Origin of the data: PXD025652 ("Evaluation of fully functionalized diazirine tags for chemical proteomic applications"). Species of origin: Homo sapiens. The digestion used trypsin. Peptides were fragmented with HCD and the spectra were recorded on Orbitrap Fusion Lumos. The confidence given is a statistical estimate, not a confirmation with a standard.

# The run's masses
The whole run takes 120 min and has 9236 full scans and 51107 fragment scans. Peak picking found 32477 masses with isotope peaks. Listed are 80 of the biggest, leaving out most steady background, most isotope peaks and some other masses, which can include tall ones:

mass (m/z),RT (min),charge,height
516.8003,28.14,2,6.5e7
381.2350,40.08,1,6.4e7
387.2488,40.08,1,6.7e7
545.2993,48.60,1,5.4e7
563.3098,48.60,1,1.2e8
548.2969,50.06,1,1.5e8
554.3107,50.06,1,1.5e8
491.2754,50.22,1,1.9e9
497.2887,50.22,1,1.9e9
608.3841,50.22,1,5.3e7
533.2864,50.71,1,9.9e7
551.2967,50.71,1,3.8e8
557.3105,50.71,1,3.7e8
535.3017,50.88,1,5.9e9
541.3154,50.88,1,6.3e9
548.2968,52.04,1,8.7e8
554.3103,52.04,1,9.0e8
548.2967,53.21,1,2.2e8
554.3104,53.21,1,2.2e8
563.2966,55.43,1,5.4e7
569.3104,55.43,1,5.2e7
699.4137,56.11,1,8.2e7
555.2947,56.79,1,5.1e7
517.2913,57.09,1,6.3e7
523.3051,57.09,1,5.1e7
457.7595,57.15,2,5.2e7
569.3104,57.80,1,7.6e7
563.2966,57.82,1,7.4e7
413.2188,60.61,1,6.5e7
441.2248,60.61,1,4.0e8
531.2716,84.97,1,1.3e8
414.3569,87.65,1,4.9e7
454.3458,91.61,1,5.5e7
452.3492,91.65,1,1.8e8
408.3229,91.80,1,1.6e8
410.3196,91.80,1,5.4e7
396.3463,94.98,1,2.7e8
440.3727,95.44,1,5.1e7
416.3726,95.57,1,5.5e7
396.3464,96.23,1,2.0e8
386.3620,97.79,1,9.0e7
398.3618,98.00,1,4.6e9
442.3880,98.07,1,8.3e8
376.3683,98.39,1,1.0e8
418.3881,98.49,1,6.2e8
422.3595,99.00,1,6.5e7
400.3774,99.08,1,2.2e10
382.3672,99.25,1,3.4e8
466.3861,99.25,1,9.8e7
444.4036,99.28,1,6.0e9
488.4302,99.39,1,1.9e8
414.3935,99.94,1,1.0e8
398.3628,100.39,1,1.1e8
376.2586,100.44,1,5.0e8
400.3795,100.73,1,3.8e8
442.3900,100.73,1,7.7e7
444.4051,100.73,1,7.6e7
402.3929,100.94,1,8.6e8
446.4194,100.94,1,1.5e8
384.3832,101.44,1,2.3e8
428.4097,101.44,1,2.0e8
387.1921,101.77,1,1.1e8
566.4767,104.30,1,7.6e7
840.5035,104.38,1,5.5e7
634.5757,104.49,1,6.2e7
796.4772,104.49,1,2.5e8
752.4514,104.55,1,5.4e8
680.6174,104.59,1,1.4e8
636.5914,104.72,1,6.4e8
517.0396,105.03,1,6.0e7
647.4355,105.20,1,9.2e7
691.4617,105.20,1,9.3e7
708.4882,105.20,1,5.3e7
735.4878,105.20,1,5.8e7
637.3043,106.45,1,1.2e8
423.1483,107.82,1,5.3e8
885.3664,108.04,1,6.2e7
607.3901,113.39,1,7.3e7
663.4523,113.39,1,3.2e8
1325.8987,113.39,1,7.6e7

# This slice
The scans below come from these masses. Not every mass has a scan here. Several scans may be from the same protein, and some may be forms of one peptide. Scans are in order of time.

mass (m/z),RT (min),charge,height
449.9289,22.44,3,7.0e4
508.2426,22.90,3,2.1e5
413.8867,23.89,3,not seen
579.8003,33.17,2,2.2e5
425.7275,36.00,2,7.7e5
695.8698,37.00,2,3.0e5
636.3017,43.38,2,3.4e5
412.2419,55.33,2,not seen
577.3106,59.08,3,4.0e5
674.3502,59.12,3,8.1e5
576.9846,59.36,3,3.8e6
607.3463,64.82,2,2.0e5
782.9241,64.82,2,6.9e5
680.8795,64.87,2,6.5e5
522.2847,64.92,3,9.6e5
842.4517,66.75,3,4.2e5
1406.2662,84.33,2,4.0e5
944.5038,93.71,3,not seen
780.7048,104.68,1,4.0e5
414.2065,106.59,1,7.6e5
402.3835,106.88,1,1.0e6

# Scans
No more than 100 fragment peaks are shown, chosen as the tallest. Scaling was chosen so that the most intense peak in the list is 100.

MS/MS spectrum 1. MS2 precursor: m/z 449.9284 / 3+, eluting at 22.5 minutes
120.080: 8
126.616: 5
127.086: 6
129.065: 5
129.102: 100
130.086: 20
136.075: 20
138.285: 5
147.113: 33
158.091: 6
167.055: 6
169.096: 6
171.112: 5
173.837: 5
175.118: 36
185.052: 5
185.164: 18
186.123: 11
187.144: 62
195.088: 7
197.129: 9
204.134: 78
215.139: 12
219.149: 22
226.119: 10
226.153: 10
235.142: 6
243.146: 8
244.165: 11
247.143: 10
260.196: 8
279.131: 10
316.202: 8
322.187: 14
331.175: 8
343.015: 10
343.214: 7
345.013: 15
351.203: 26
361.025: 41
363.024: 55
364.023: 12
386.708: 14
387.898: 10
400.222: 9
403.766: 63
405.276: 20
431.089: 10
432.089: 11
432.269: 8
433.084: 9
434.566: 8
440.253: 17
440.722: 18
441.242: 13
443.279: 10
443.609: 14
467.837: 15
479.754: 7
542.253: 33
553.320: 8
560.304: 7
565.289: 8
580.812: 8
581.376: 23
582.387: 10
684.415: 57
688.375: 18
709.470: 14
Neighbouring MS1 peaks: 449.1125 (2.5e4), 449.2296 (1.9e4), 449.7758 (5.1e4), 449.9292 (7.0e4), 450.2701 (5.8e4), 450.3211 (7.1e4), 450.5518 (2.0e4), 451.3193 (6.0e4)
Assignments:
y1-H2O 129.102
y7 2+ 403.766
y1 147.113
b5 542.253
y5 581.376
y1-NH3 130.086
y6 709.470
b3-H2O 322.187
b2-NH3 226.119
y10 2+ 553.320
b2 243.146
y2 260.196
Possible sequences:
#1 KNPSDPKLAHLK (prob. 90%)
From: Delta(14)-sterol reductase LBR (LBR, Q14739)

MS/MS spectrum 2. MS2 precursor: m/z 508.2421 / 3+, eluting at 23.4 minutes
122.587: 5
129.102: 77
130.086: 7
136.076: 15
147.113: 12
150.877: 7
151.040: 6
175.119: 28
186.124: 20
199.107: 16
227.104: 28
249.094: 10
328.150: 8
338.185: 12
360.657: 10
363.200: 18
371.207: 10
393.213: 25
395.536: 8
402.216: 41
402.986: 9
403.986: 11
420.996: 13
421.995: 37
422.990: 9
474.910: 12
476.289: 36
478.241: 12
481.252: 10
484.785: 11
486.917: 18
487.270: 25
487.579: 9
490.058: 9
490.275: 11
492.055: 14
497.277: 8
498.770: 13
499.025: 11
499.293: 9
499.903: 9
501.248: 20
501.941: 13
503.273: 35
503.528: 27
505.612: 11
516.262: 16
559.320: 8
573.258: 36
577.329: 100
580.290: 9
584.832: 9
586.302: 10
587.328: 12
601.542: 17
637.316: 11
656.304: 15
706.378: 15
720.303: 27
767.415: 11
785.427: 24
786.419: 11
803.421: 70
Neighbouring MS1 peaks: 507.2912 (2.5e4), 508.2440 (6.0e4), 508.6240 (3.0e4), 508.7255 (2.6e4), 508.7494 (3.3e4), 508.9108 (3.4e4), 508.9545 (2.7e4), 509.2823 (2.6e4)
Assignments:
y5 577.329
y7 803.421
y7 2+ 402.216
b6 573.258
y4 476.289
internal PE 227.104
y1 175.119
b7 720.303
y7-H2O 2+ 393.213
y7-H2O 785.427
b2 186.124
y3 363.200
internal PE-CO 199.107
b7-CH4SO 656.304
y6 706.378
b7 2+ 360.657
b4 371.207
y5-H2O 559.320
internal PET 328.150
Possible sequences:
#1 GKNASDM[Oxidation]PETITSR (prob. 99%)
From: Signal peptide peptidase (HM13, Q8TCT9)

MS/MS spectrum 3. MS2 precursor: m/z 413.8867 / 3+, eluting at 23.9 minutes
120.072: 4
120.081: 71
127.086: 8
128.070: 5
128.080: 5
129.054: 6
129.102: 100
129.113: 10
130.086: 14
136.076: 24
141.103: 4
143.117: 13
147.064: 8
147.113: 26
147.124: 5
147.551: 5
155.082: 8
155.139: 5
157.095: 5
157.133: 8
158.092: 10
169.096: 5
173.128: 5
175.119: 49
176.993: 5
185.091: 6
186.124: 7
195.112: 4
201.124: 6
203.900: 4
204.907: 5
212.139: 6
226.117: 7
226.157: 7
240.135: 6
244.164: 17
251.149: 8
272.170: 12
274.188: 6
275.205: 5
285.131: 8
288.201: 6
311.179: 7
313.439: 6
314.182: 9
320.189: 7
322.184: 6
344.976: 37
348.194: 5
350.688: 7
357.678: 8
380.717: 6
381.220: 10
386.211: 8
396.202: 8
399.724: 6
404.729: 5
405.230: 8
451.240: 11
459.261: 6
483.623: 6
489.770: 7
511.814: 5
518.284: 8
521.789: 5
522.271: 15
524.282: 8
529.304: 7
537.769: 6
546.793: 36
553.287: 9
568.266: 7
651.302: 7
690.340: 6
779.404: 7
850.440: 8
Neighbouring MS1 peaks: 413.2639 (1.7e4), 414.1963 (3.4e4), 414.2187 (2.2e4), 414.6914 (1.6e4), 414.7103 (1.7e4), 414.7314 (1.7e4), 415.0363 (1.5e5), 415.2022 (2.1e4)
Assignments:
imm. F 120.081
y1 175.119
y10 2+ 546.793
imm. Y 136.076
y4 522.271
y2 272.170
imm. R 129.113
y1-NH3 158.092
internal GGKA 314.182
y7 850.440
y9 2+ 518.284
b7-H2O 2+ 350.688
y8 2+ 489.770
y6 779.404
y5 651.302
Possible sequences:
#1 FGGKAKEYSPR (prob. 99%)
From: Holocytochrome c-type synthase (HCCS, P53701)

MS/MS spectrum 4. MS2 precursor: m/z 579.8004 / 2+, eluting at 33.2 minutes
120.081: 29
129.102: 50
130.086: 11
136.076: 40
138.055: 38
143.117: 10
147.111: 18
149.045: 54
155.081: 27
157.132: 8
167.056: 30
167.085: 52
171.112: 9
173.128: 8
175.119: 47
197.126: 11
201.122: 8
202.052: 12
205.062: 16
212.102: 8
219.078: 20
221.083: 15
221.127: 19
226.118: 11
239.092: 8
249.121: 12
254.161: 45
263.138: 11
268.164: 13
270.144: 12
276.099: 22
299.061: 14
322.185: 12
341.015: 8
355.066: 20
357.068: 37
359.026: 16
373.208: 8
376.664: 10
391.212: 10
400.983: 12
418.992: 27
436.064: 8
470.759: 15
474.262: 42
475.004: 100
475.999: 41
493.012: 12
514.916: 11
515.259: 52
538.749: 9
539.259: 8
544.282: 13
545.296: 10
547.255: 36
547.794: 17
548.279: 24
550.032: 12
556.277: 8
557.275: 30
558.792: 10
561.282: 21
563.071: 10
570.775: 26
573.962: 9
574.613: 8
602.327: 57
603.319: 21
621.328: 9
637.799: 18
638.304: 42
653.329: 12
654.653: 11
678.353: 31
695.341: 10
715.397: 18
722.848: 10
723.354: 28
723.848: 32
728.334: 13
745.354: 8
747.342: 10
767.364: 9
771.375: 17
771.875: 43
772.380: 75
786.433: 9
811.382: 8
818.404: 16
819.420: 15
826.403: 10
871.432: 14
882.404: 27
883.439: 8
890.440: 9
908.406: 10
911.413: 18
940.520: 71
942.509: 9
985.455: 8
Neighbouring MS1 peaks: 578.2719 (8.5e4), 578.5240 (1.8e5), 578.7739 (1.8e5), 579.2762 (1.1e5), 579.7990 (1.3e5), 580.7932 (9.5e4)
Assignments:
y10 940.520
y6 602.327
y1 175.119
y4 474.262
b9-CH4SO 678.353
b6 557.275
b2-CH4SO 155.081
b3 276.099
b2 219.078
y7 715.397
parent-CH4SO 2+ 547.794
y10 2+ 470.759
y11 2+ 544.282
y5 545.296
b8-CH4SO 621.328
y8 786.433
b3-CH4SO 212.102
b6-H2O 539.259
Possible sequences:
#1 AM[Oxidation]GPALGAGIER (prob. 99%)
From: Heterogeneous nuclear ribonucleoprotein M (HNRNPM, P52272)

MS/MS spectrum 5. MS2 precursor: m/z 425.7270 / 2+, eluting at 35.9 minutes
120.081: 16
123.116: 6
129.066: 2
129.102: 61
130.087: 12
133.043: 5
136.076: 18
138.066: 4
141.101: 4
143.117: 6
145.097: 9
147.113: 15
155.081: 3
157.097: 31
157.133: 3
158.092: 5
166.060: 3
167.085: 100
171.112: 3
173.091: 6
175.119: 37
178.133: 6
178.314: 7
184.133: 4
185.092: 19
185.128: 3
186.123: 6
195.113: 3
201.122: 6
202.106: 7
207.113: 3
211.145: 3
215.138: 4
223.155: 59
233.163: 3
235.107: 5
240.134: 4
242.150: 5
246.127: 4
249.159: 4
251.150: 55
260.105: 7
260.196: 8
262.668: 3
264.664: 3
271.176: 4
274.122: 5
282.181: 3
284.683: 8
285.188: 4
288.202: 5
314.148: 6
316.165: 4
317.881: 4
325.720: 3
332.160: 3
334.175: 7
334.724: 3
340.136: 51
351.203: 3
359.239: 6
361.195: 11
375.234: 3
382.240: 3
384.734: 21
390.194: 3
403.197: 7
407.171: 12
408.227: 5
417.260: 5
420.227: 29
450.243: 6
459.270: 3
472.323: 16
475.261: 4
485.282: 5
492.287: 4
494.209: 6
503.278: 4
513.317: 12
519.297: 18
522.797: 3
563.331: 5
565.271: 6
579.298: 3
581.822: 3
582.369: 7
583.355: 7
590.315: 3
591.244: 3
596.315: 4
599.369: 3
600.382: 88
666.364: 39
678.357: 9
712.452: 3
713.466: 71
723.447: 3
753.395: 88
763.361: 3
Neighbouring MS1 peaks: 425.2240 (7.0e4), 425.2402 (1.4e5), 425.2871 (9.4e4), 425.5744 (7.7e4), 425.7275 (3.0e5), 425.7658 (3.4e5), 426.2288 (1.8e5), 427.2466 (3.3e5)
Assignments:
y6 753.395
y1-H2O 129.102
y5 666.364
a2 157.097
y3 420.227
b2 185.092
y4 519.297
imm. F 120.081
y1 147.113
y1-NH3 130.087
y2 260.196
internal SFV 334.175
y3-NH3 403.197
internal SFVC[Carbamidomethyl] 494.209
b3-H2O 314.148
imm. C(cam) 133.043
internal SFV-H2O 316.165
b3 332.160
Possible sequences:
#1 PSFVC[Carbamidomethyl]LK (prob. 99%)
From: Prosaposin (PSAP, P07602)

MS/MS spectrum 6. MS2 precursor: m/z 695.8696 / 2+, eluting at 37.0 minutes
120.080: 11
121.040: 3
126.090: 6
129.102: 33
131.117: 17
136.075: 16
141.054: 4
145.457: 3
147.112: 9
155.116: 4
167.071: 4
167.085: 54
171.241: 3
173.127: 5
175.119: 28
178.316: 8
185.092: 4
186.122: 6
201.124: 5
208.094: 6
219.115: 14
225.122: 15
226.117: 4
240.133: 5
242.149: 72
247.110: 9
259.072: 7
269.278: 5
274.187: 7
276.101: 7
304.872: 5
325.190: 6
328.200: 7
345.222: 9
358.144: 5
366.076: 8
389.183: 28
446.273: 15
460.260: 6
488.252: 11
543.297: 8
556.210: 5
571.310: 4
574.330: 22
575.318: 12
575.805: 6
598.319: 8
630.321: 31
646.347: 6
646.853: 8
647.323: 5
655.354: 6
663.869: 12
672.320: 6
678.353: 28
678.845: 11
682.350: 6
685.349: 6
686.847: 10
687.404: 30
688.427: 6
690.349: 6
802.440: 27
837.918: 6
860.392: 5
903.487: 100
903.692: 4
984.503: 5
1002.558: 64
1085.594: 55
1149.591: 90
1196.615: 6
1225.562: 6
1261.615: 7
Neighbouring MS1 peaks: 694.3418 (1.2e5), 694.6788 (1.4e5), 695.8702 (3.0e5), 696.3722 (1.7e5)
Assignments:
y8 903.487
y10 1149.591
b2 242.149
y9 1002.558
y10-CH4SO 1085.594
y11-H2O 2+ 630.321
b3 389.183
y1 175.119
y7 802.440
y5 574.330
b2-NH3 225.122
y4 446.273
internal M[Oxidation]V-CO 219.115
parent-CH4SO 2+ 663.869
b4 488.252
internal M[Oxidation]V 247.110
y3 345.222
y3-NH3 328.200
internal QM[Oxidation] 276.101
y2 274.187
a4 460.260
internal VT-CO 173.127
internal VT 201.124
Possible sequences:
#1 IQM[Oxidation]VTDIQTAVR (prob. 99%)
From: Prosaposin (PSAP, P07602)

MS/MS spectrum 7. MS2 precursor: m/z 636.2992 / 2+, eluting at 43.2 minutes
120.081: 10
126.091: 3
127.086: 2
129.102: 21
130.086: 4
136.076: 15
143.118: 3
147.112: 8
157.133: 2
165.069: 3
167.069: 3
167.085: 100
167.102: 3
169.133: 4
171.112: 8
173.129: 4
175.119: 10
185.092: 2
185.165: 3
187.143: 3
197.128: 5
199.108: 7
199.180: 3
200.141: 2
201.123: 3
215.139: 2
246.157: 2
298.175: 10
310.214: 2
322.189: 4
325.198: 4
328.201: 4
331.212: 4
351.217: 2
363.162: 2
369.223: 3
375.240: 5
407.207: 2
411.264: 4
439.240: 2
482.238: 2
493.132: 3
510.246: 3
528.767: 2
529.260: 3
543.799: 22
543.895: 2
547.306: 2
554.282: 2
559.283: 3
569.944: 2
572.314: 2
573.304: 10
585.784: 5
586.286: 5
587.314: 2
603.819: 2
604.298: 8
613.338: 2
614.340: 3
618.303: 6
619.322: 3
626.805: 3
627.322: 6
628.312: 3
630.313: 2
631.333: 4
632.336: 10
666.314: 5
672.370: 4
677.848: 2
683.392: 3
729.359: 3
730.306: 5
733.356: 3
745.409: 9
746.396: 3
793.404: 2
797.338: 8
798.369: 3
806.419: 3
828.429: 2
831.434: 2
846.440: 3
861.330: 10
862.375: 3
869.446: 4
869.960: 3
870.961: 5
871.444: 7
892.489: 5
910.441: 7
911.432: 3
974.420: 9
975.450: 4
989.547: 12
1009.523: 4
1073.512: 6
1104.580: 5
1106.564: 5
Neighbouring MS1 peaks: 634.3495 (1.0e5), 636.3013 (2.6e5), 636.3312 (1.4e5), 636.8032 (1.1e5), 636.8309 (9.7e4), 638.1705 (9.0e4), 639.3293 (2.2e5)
Assignments:
b3 298.175
imm. F 120.081
y1 175.119
y6 861.330
y7 974.420
a2 171.112
b2 199.108
y8 1073.512
y9 2+ M+1 586.286
y9 2+ 585.784
y5 730.306
b4 411.264
Possible sequences:
#1 TPVLMNFM[Oxidation]M[Oxidation]R (prob. 90%)
From: Growth hormone-inducible transmembrane protein (GHITM, Q9H3K2)

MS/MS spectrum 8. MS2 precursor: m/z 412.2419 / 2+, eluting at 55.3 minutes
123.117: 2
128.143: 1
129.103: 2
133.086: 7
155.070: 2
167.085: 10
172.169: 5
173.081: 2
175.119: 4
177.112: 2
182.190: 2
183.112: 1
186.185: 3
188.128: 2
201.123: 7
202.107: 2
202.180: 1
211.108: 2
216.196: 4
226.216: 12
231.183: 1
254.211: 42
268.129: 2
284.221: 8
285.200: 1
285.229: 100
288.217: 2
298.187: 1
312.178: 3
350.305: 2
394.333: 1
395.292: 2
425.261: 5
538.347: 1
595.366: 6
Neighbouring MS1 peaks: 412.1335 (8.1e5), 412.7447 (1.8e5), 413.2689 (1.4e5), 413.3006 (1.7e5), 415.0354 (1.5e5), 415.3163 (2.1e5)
Assignments:
a2 201.123
y5 595.366
y3 425.261
y1 175.119
y2 312.178
b3-H2O 268.129
b2-H2O 211.108
y5 2+ 298.187
y4 538.347
Possible sequences:
#1 LDGLIHR (prob. 90%)
From: Integrator complex subunit 1 (INTS1, Q8N201)

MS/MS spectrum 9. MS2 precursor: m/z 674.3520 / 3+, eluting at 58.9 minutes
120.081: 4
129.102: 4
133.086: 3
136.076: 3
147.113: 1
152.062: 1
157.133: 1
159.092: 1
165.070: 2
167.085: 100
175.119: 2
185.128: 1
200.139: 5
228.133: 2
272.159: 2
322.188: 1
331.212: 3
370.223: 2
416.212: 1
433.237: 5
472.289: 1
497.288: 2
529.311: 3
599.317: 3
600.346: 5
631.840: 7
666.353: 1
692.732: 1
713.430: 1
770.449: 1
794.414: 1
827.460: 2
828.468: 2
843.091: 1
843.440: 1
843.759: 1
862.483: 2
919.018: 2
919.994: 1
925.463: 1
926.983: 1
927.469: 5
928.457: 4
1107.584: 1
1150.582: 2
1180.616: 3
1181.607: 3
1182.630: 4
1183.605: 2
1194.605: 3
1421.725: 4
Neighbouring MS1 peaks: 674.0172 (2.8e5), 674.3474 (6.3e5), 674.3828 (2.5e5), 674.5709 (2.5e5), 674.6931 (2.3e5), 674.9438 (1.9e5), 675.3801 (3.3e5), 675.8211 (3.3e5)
Assignments:
y6 600.346
imm. Y 136.076
y5 529.311
y1 175.119
b15-NH3 2+ 843.440
b8 925.463
Possible sequences:
#1 VPHRYQSGYHPVAPLGSR (prob. 60%)
#2 other (prob. 40%)
From: tRNA N(3)-cytidine methyltransferase METTL8, mitochondrial (METTL8, Q9H825), if the peptide is right

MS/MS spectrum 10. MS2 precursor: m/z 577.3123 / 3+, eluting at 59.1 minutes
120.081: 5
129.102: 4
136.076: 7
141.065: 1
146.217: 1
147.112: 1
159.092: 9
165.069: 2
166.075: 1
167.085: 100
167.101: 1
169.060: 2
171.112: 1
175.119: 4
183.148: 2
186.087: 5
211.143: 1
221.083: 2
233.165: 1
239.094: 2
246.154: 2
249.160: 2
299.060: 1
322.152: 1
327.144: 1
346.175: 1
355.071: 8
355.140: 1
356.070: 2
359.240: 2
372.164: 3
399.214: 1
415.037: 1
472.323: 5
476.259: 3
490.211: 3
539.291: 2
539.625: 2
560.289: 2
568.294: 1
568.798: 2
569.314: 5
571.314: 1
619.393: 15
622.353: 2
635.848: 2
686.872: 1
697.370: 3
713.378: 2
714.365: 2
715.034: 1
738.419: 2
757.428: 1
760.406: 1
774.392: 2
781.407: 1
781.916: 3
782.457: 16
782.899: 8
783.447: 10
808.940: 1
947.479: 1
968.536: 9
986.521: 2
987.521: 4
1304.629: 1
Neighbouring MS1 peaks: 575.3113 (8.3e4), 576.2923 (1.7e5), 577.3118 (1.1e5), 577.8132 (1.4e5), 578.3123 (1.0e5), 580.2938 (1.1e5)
Assignments: none
Possible sequences: no peptide assigned

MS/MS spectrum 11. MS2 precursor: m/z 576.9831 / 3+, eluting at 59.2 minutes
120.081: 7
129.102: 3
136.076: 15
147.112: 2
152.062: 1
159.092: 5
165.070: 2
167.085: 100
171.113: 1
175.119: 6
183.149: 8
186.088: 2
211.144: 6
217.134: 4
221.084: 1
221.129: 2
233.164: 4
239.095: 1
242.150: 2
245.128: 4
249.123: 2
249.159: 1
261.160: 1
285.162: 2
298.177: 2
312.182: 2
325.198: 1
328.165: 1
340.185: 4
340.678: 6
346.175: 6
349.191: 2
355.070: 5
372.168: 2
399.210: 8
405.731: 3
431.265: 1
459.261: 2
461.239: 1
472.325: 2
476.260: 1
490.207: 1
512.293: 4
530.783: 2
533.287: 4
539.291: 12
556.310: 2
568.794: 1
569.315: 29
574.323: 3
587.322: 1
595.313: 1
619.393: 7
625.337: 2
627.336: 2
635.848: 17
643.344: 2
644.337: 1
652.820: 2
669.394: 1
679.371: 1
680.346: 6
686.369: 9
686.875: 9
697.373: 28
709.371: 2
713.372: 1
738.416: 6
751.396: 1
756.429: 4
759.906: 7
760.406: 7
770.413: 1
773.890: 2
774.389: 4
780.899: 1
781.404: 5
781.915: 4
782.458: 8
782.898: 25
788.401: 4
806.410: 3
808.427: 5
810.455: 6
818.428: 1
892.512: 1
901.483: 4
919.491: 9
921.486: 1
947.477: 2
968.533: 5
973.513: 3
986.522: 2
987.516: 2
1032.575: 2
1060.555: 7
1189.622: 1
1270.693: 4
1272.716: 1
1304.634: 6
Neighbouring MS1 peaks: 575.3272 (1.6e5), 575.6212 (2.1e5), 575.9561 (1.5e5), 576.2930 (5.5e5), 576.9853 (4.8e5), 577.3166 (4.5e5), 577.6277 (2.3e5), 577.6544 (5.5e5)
Assignments:
y5 569.315
y6 697.373
y11 2+ 635.848
imm. Y 136.076
y14 3+ 539.291
y12 2+ M+1 686.875
b8 919.491
y12 2+ 686.369
a2 183.149
y3 399.210
y9 1060.555
y13 2+ M+1 760.406
y13 2+ 759.906
imm. F 120.081
b7-H2O 738.416
b2 211.144
internal PFT 346.175
y7 810.455
y6-NH3 2+ 340.678
y6-NH3 680.346
y1 175.119
y14 2+ 808.427
internal PF-CO 217.134
internal PF 245.128
b8-H2O 901.483
b7 756.429
y6-H2O 2+ 340.185
y11 1270.693
y4 512.293
y8 973.513
y7 2+ 405.731
internal PLSYI 574.323
y9 2+ 530.783
y6 2+ 349.191
b5 556.310
b9 1032.575
b4 459.261
y2 312.182
internal PFTPLS 643.344
internal PLS 298.177
y11-NH3 2+ 627.336
internal QG 186.088
internal IQ 242.150
y5 2+ 285.162
internal FT 249.123
internal FT-CO 221.129
internal PFT-H2O 328.165
y13-NH3 2+ 751.396
internal GL 171.113
y6-H2O 679.371
y10 2+ 587.322
b6 669.394
a4 431.265
internal PLSY 461.239
Possible sequences:
#1 LPFTPLSYIQGLSHR (prob. 99%)
From: Calcium load-activated calcium channel (TMCO1, Q9UM00)

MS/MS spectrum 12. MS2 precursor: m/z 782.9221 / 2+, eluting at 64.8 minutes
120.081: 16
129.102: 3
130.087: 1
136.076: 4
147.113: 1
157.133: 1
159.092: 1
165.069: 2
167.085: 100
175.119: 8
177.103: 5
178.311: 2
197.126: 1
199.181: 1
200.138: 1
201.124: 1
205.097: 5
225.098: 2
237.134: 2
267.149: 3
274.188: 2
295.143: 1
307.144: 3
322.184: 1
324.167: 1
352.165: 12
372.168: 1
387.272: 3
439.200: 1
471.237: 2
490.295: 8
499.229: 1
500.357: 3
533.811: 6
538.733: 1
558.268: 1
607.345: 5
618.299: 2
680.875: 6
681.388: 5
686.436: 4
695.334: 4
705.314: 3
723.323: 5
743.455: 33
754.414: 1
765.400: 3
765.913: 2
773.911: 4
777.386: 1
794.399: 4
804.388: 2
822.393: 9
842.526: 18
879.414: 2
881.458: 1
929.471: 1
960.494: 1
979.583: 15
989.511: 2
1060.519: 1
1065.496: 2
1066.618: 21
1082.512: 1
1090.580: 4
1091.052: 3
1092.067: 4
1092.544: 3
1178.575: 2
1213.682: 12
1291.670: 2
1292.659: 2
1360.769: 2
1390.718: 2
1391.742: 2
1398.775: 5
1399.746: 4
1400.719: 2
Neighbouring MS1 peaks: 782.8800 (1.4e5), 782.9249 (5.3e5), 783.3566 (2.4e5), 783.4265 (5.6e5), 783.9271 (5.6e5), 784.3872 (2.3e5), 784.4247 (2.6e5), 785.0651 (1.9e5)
Assignments:
y6 743.455
y9 1066.618
y7 842.526
imm. F 120.081
y8 979.583
b3 352.165
y10 1213.682
b7 822.393
y1 175.119
y8 2+ 490.295
y11 2+ 680.875
y9 2+ 533.811
b6 723.323
a2 177.103
b2 205.097
y10 2+ 607.345
a6 695.334
parent-H2O 2+ 773.911
y5 686.436
a7 794.399
y3 387.272
y4 500.357
b6-H2O 705.314
internal FF-CO 267.149
a4 471.237
y2 274.188
b9 1065.496
internal SH 225.098
b8 879.414
b10 1178.575
b11 1291.670
b12 1390.718
b7-H2O 804.388
internal HV 237.134
imm. W 159.092
internal FF 295.143
internal FSH 372.168
b4 499.229
a3 324.167
y12 2+ 754.414
Possible sequences:
#1 GFFFSHVGWLLVR (prob. 99%)
From: Stearoyl-CoA desaturase (SCD, O00767)

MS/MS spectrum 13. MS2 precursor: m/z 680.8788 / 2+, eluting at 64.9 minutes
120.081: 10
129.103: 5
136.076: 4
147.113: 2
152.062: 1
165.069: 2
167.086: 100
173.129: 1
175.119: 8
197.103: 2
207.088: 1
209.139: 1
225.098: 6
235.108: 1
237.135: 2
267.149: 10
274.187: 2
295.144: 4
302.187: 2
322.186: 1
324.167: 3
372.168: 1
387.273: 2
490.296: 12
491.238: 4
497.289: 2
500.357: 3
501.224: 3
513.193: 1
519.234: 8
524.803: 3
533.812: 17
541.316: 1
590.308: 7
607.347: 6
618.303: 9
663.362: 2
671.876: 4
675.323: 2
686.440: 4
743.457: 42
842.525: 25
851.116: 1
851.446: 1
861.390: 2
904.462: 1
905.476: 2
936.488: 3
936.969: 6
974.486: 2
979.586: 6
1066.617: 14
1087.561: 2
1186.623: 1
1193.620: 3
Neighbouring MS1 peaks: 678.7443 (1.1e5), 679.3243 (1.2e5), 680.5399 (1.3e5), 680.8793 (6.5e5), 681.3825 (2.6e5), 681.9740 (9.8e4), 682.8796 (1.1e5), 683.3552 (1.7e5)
Relative to scan 12, this peptide measures about 204.09 Da lighter. The peaks in common include scan 12's y5, y6, y7, y8, y8 2+, y9, y9 2+ and y10 2+. Moved by the same mass: scan 12's b4 to 295.144 (b2 here), b6 to 519.234 (b4 here), b7 to 618.303 (b5 here), b8 to 675.323 (b6 here), b10 to 974.486 (b8 here).
Assignments:
y6 743.457
y7 842.525
y9 2+ 533.812
y9 1066.617
y8 2+ 490.296
imm. F 120.081
a2 267.149
b5 618.303
b4 519.234
y1 175.119
a5 590.308
y10 2+ 607.347
y8 979.586
internal SH 225.098
a4 491.238
parent-H2O 2+ 671.876
y5 686.440
b2 295.144
y4 500.357
b4-H2O 501.224
internal SHV 324.167
y9-H2O 2+ 524.803
y3 387.273
internal HV 237.135
y2 274.187
b6 675.323
b8 974.486
internal SH-CO 197.103
internal FSH 372.168
internal HV-CO 209.139
internal FS 235.108
internal SH-H2O 207.088
Possible sequences:
#1 FFSHVGWLLVR (prob. 99%)
From: Stearoyl-CoA desaturase (SCD, O00767)

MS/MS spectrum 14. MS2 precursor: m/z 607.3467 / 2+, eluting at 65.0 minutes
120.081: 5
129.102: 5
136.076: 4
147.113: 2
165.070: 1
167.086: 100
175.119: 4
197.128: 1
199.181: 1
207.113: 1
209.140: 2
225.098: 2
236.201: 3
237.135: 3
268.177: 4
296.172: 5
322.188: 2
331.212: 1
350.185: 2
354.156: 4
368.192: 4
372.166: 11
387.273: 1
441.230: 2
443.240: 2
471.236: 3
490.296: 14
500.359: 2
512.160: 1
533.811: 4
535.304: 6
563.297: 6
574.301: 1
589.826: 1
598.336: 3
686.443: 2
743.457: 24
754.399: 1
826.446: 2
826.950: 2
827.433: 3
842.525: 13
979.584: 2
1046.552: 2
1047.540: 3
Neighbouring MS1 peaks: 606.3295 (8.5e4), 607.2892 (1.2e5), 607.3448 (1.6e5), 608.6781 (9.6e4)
Against scan 13, this peptide measures about 147.06 Da lighter. Shared peaks include that scan's y1, y3, y4, y6, y7, y8, y8 2+ and y9 2+. Shifted by that mass: that scan's b4 to 372.166 (b3 here), b5 to 471.236 (b4 here).
Assignments:
y6 743.457
y8 2+ 490.296
y7 842.525
b3 372.166
imm. F 120.081
y1 175.119
y9 2+ 533.811
b3-H2O 354.156
parent-H2O 2+ 598.336
b4 471.236
a4 443.240
y4 500.359
y8 979.584
a2 207.113
y3 387.273
Possible sequences:
#1 FSHVGWLLVR (prob. 99%)
From: Stearoyl-CoA desaturase (SCD, O00767)

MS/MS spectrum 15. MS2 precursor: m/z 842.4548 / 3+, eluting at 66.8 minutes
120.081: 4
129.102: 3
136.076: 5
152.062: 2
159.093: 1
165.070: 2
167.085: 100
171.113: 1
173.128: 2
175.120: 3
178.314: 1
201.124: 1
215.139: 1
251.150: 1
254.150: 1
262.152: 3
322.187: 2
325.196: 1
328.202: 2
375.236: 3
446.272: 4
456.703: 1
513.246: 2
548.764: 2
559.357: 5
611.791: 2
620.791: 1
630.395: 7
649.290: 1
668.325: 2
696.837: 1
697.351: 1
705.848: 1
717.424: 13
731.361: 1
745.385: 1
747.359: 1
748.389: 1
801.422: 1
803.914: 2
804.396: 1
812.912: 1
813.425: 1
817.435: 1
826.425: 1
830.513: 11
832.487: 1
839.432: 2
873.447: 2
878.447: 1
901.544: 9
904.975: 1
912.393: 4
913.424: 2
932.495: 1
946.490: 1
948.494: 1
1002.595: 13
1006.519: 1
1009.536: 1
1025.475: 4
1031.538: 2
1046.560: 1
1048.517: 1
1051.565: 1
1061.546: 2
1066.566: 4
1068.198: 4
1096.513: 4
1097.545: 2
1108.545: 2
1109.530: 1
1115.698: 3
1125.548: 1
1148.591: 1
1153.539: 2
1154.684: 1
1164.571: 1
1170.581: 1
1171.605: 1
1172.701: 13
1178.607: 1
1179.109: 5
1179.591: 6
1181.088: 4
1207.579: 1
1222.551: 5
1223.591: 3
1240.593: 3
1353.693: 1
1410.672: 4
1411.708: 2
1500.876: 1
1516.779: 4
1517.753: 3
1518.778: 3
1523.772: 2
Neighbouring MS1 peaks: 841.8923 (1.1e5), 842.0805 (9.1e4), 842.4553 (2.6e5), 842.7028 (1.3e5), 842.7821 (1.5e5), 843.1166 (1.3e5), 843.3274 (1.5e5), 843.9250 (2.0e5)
Assignments:
y7 717.424
y10 1002.595
y12 1172.701
y8 830.513
y9 901.544
y6 630.395
imm. Y 136.076
b11-H2O 1222.551
y5 559.357
b8 1025.475
b13 1410.672
b9 1096.513
b7 912.393
y4 446.272
y3 375.236
y1 175.120
y11 1115.698
y2 262.152
b11-H2O 2+ 611.791
b8 2+ 513.246
b9 2+ 548.764
b16-H2O 2+ 839.432
b20-H2O 2+ 1031.538
b10 1153.539
b14 1523.772
b12-H2O 2+ 668.325
b15-H2O 2+ 803.914
b13 2+ 705.848
b11 2+ 620.791
b7 2+ 456.703
b2 251.150
b18 2+ 948.494
a10 1125.548
y12-H2O 1154.684
b13-H2O 2+ 696.837
b17 2+ 904.975
y16 1500.876
b15 2+ 812.912
Possible sequences:
#1 IHSTYM[Oxidation]YLAGSIGLTALSAIAISR (prob. 99%)
From: Growth hormone-inducible transmembrane protein (GHITM, Q9H3K2)

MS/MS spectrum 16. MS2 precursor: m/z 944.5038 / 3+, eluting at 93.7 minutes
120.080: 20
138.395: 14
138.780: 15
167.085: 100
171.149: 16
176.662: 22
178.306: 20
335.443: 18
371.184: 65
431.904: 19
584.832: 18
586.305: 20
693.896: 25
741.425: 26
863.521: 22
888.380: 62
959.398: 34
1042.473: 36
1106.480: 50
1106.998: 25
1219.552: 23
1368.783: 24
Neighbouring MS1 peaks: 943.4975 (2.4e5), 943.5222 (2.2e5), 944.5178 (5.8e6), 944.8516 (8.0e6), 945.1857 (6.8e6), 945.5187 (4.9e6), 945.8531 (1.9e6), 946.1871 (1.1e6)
Assignments:
y7 888.380
y9 1106.480
y9-CH4SO 1042.473
y8 959.398
b15-H2O 1368.783
y10 1219.552
imm. F 120.080
a2 171.149
Possible sequences:
#1 VVGTGTSLALSSLLSLLLFAGMQM[Oxidation]YSR (prob. 35%)
#2 VVGTGTSLALSSLLSLLLFAGM[Oxidation]QMYSR (prob. 25%)
#3 other (prob. 40%)
The site of the modification is ambiguous.
From: Dolichyl-diphosphooligosaccharide--protein glycosyltransferase subunit KCP2 (KRTCAP2, Q8N6L1), if the peptide is right

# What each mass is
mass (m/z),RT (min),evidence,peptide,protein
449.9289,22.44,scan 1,KNPSDPKLAHLK,LBR
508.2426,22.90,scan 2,GKNASDM[Oxidation]PETITSR,HM13
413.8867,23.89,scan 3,FGGKAKEYSPR,HCCS
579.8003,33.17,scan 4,AM[Oxidation]GPALGAGIER,HNRNPM
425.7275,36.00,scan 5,PSFVC[Carbamidomethyl]LK,PSAP
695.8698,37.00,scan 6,IQM[Oxidation]VTDIQTAVR,PSAP
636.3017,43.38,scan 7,TPVLMNFM[Oxidation]M[Oxidation]R,GHITM
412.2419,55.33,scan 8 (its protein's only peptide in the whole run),LDGLIHR,INTS1 (rests on one peptide)
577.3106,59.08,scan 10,no label,-
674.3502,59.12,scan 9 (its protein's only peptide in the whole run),VPHRYQSGYHPVAPLGSR (uncertain),"METTL8, if the peptide is right (rests on one peptide)"
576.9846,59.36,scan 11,LPFTPLSYIQGLSHR,TMCO1
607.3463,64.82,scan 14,FSHVGWLLVR,SCD
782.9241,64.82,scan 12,GFFFSHVGWLLVR,SCD
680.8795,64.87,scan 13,FFSHVGWLLVR,SCD
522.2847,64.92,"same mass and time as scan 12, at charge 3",GFFFSHVGWLLVR,SCD
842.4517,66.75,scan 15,IHSTYM[Oxidation]YLAGSIGLTALSAIAISR,GHITM
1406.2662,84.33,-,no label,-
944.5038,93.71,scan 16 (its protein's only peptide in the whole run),VVGTGTSLALSSLLSLLLFAGMQM[Oxidation]YSR (only a guess),"KRTCAP2, if the peptide is right (rests on one peptide)"
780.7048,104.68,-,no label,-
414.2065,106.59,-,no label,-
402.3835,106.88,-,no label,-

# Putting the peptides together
- Scans 5 and 6: 2 peptides of Prosaposin (PSAP, P07602). These scans cover residues 202-213 and 472-478 of its 524 residues.
- Scans 7 and 15: 2 peptides of Growth hormone-inducible transmembrane protein (GHITM, Q9H3K2). These scans cover residues 124-157 of its 345 residues.
- Scans 12, 13 and 14: 3 peptides of Stearoyl-CoA desaturase (SCD, O00767). These scans cover residues 176-188 of its 359 residues.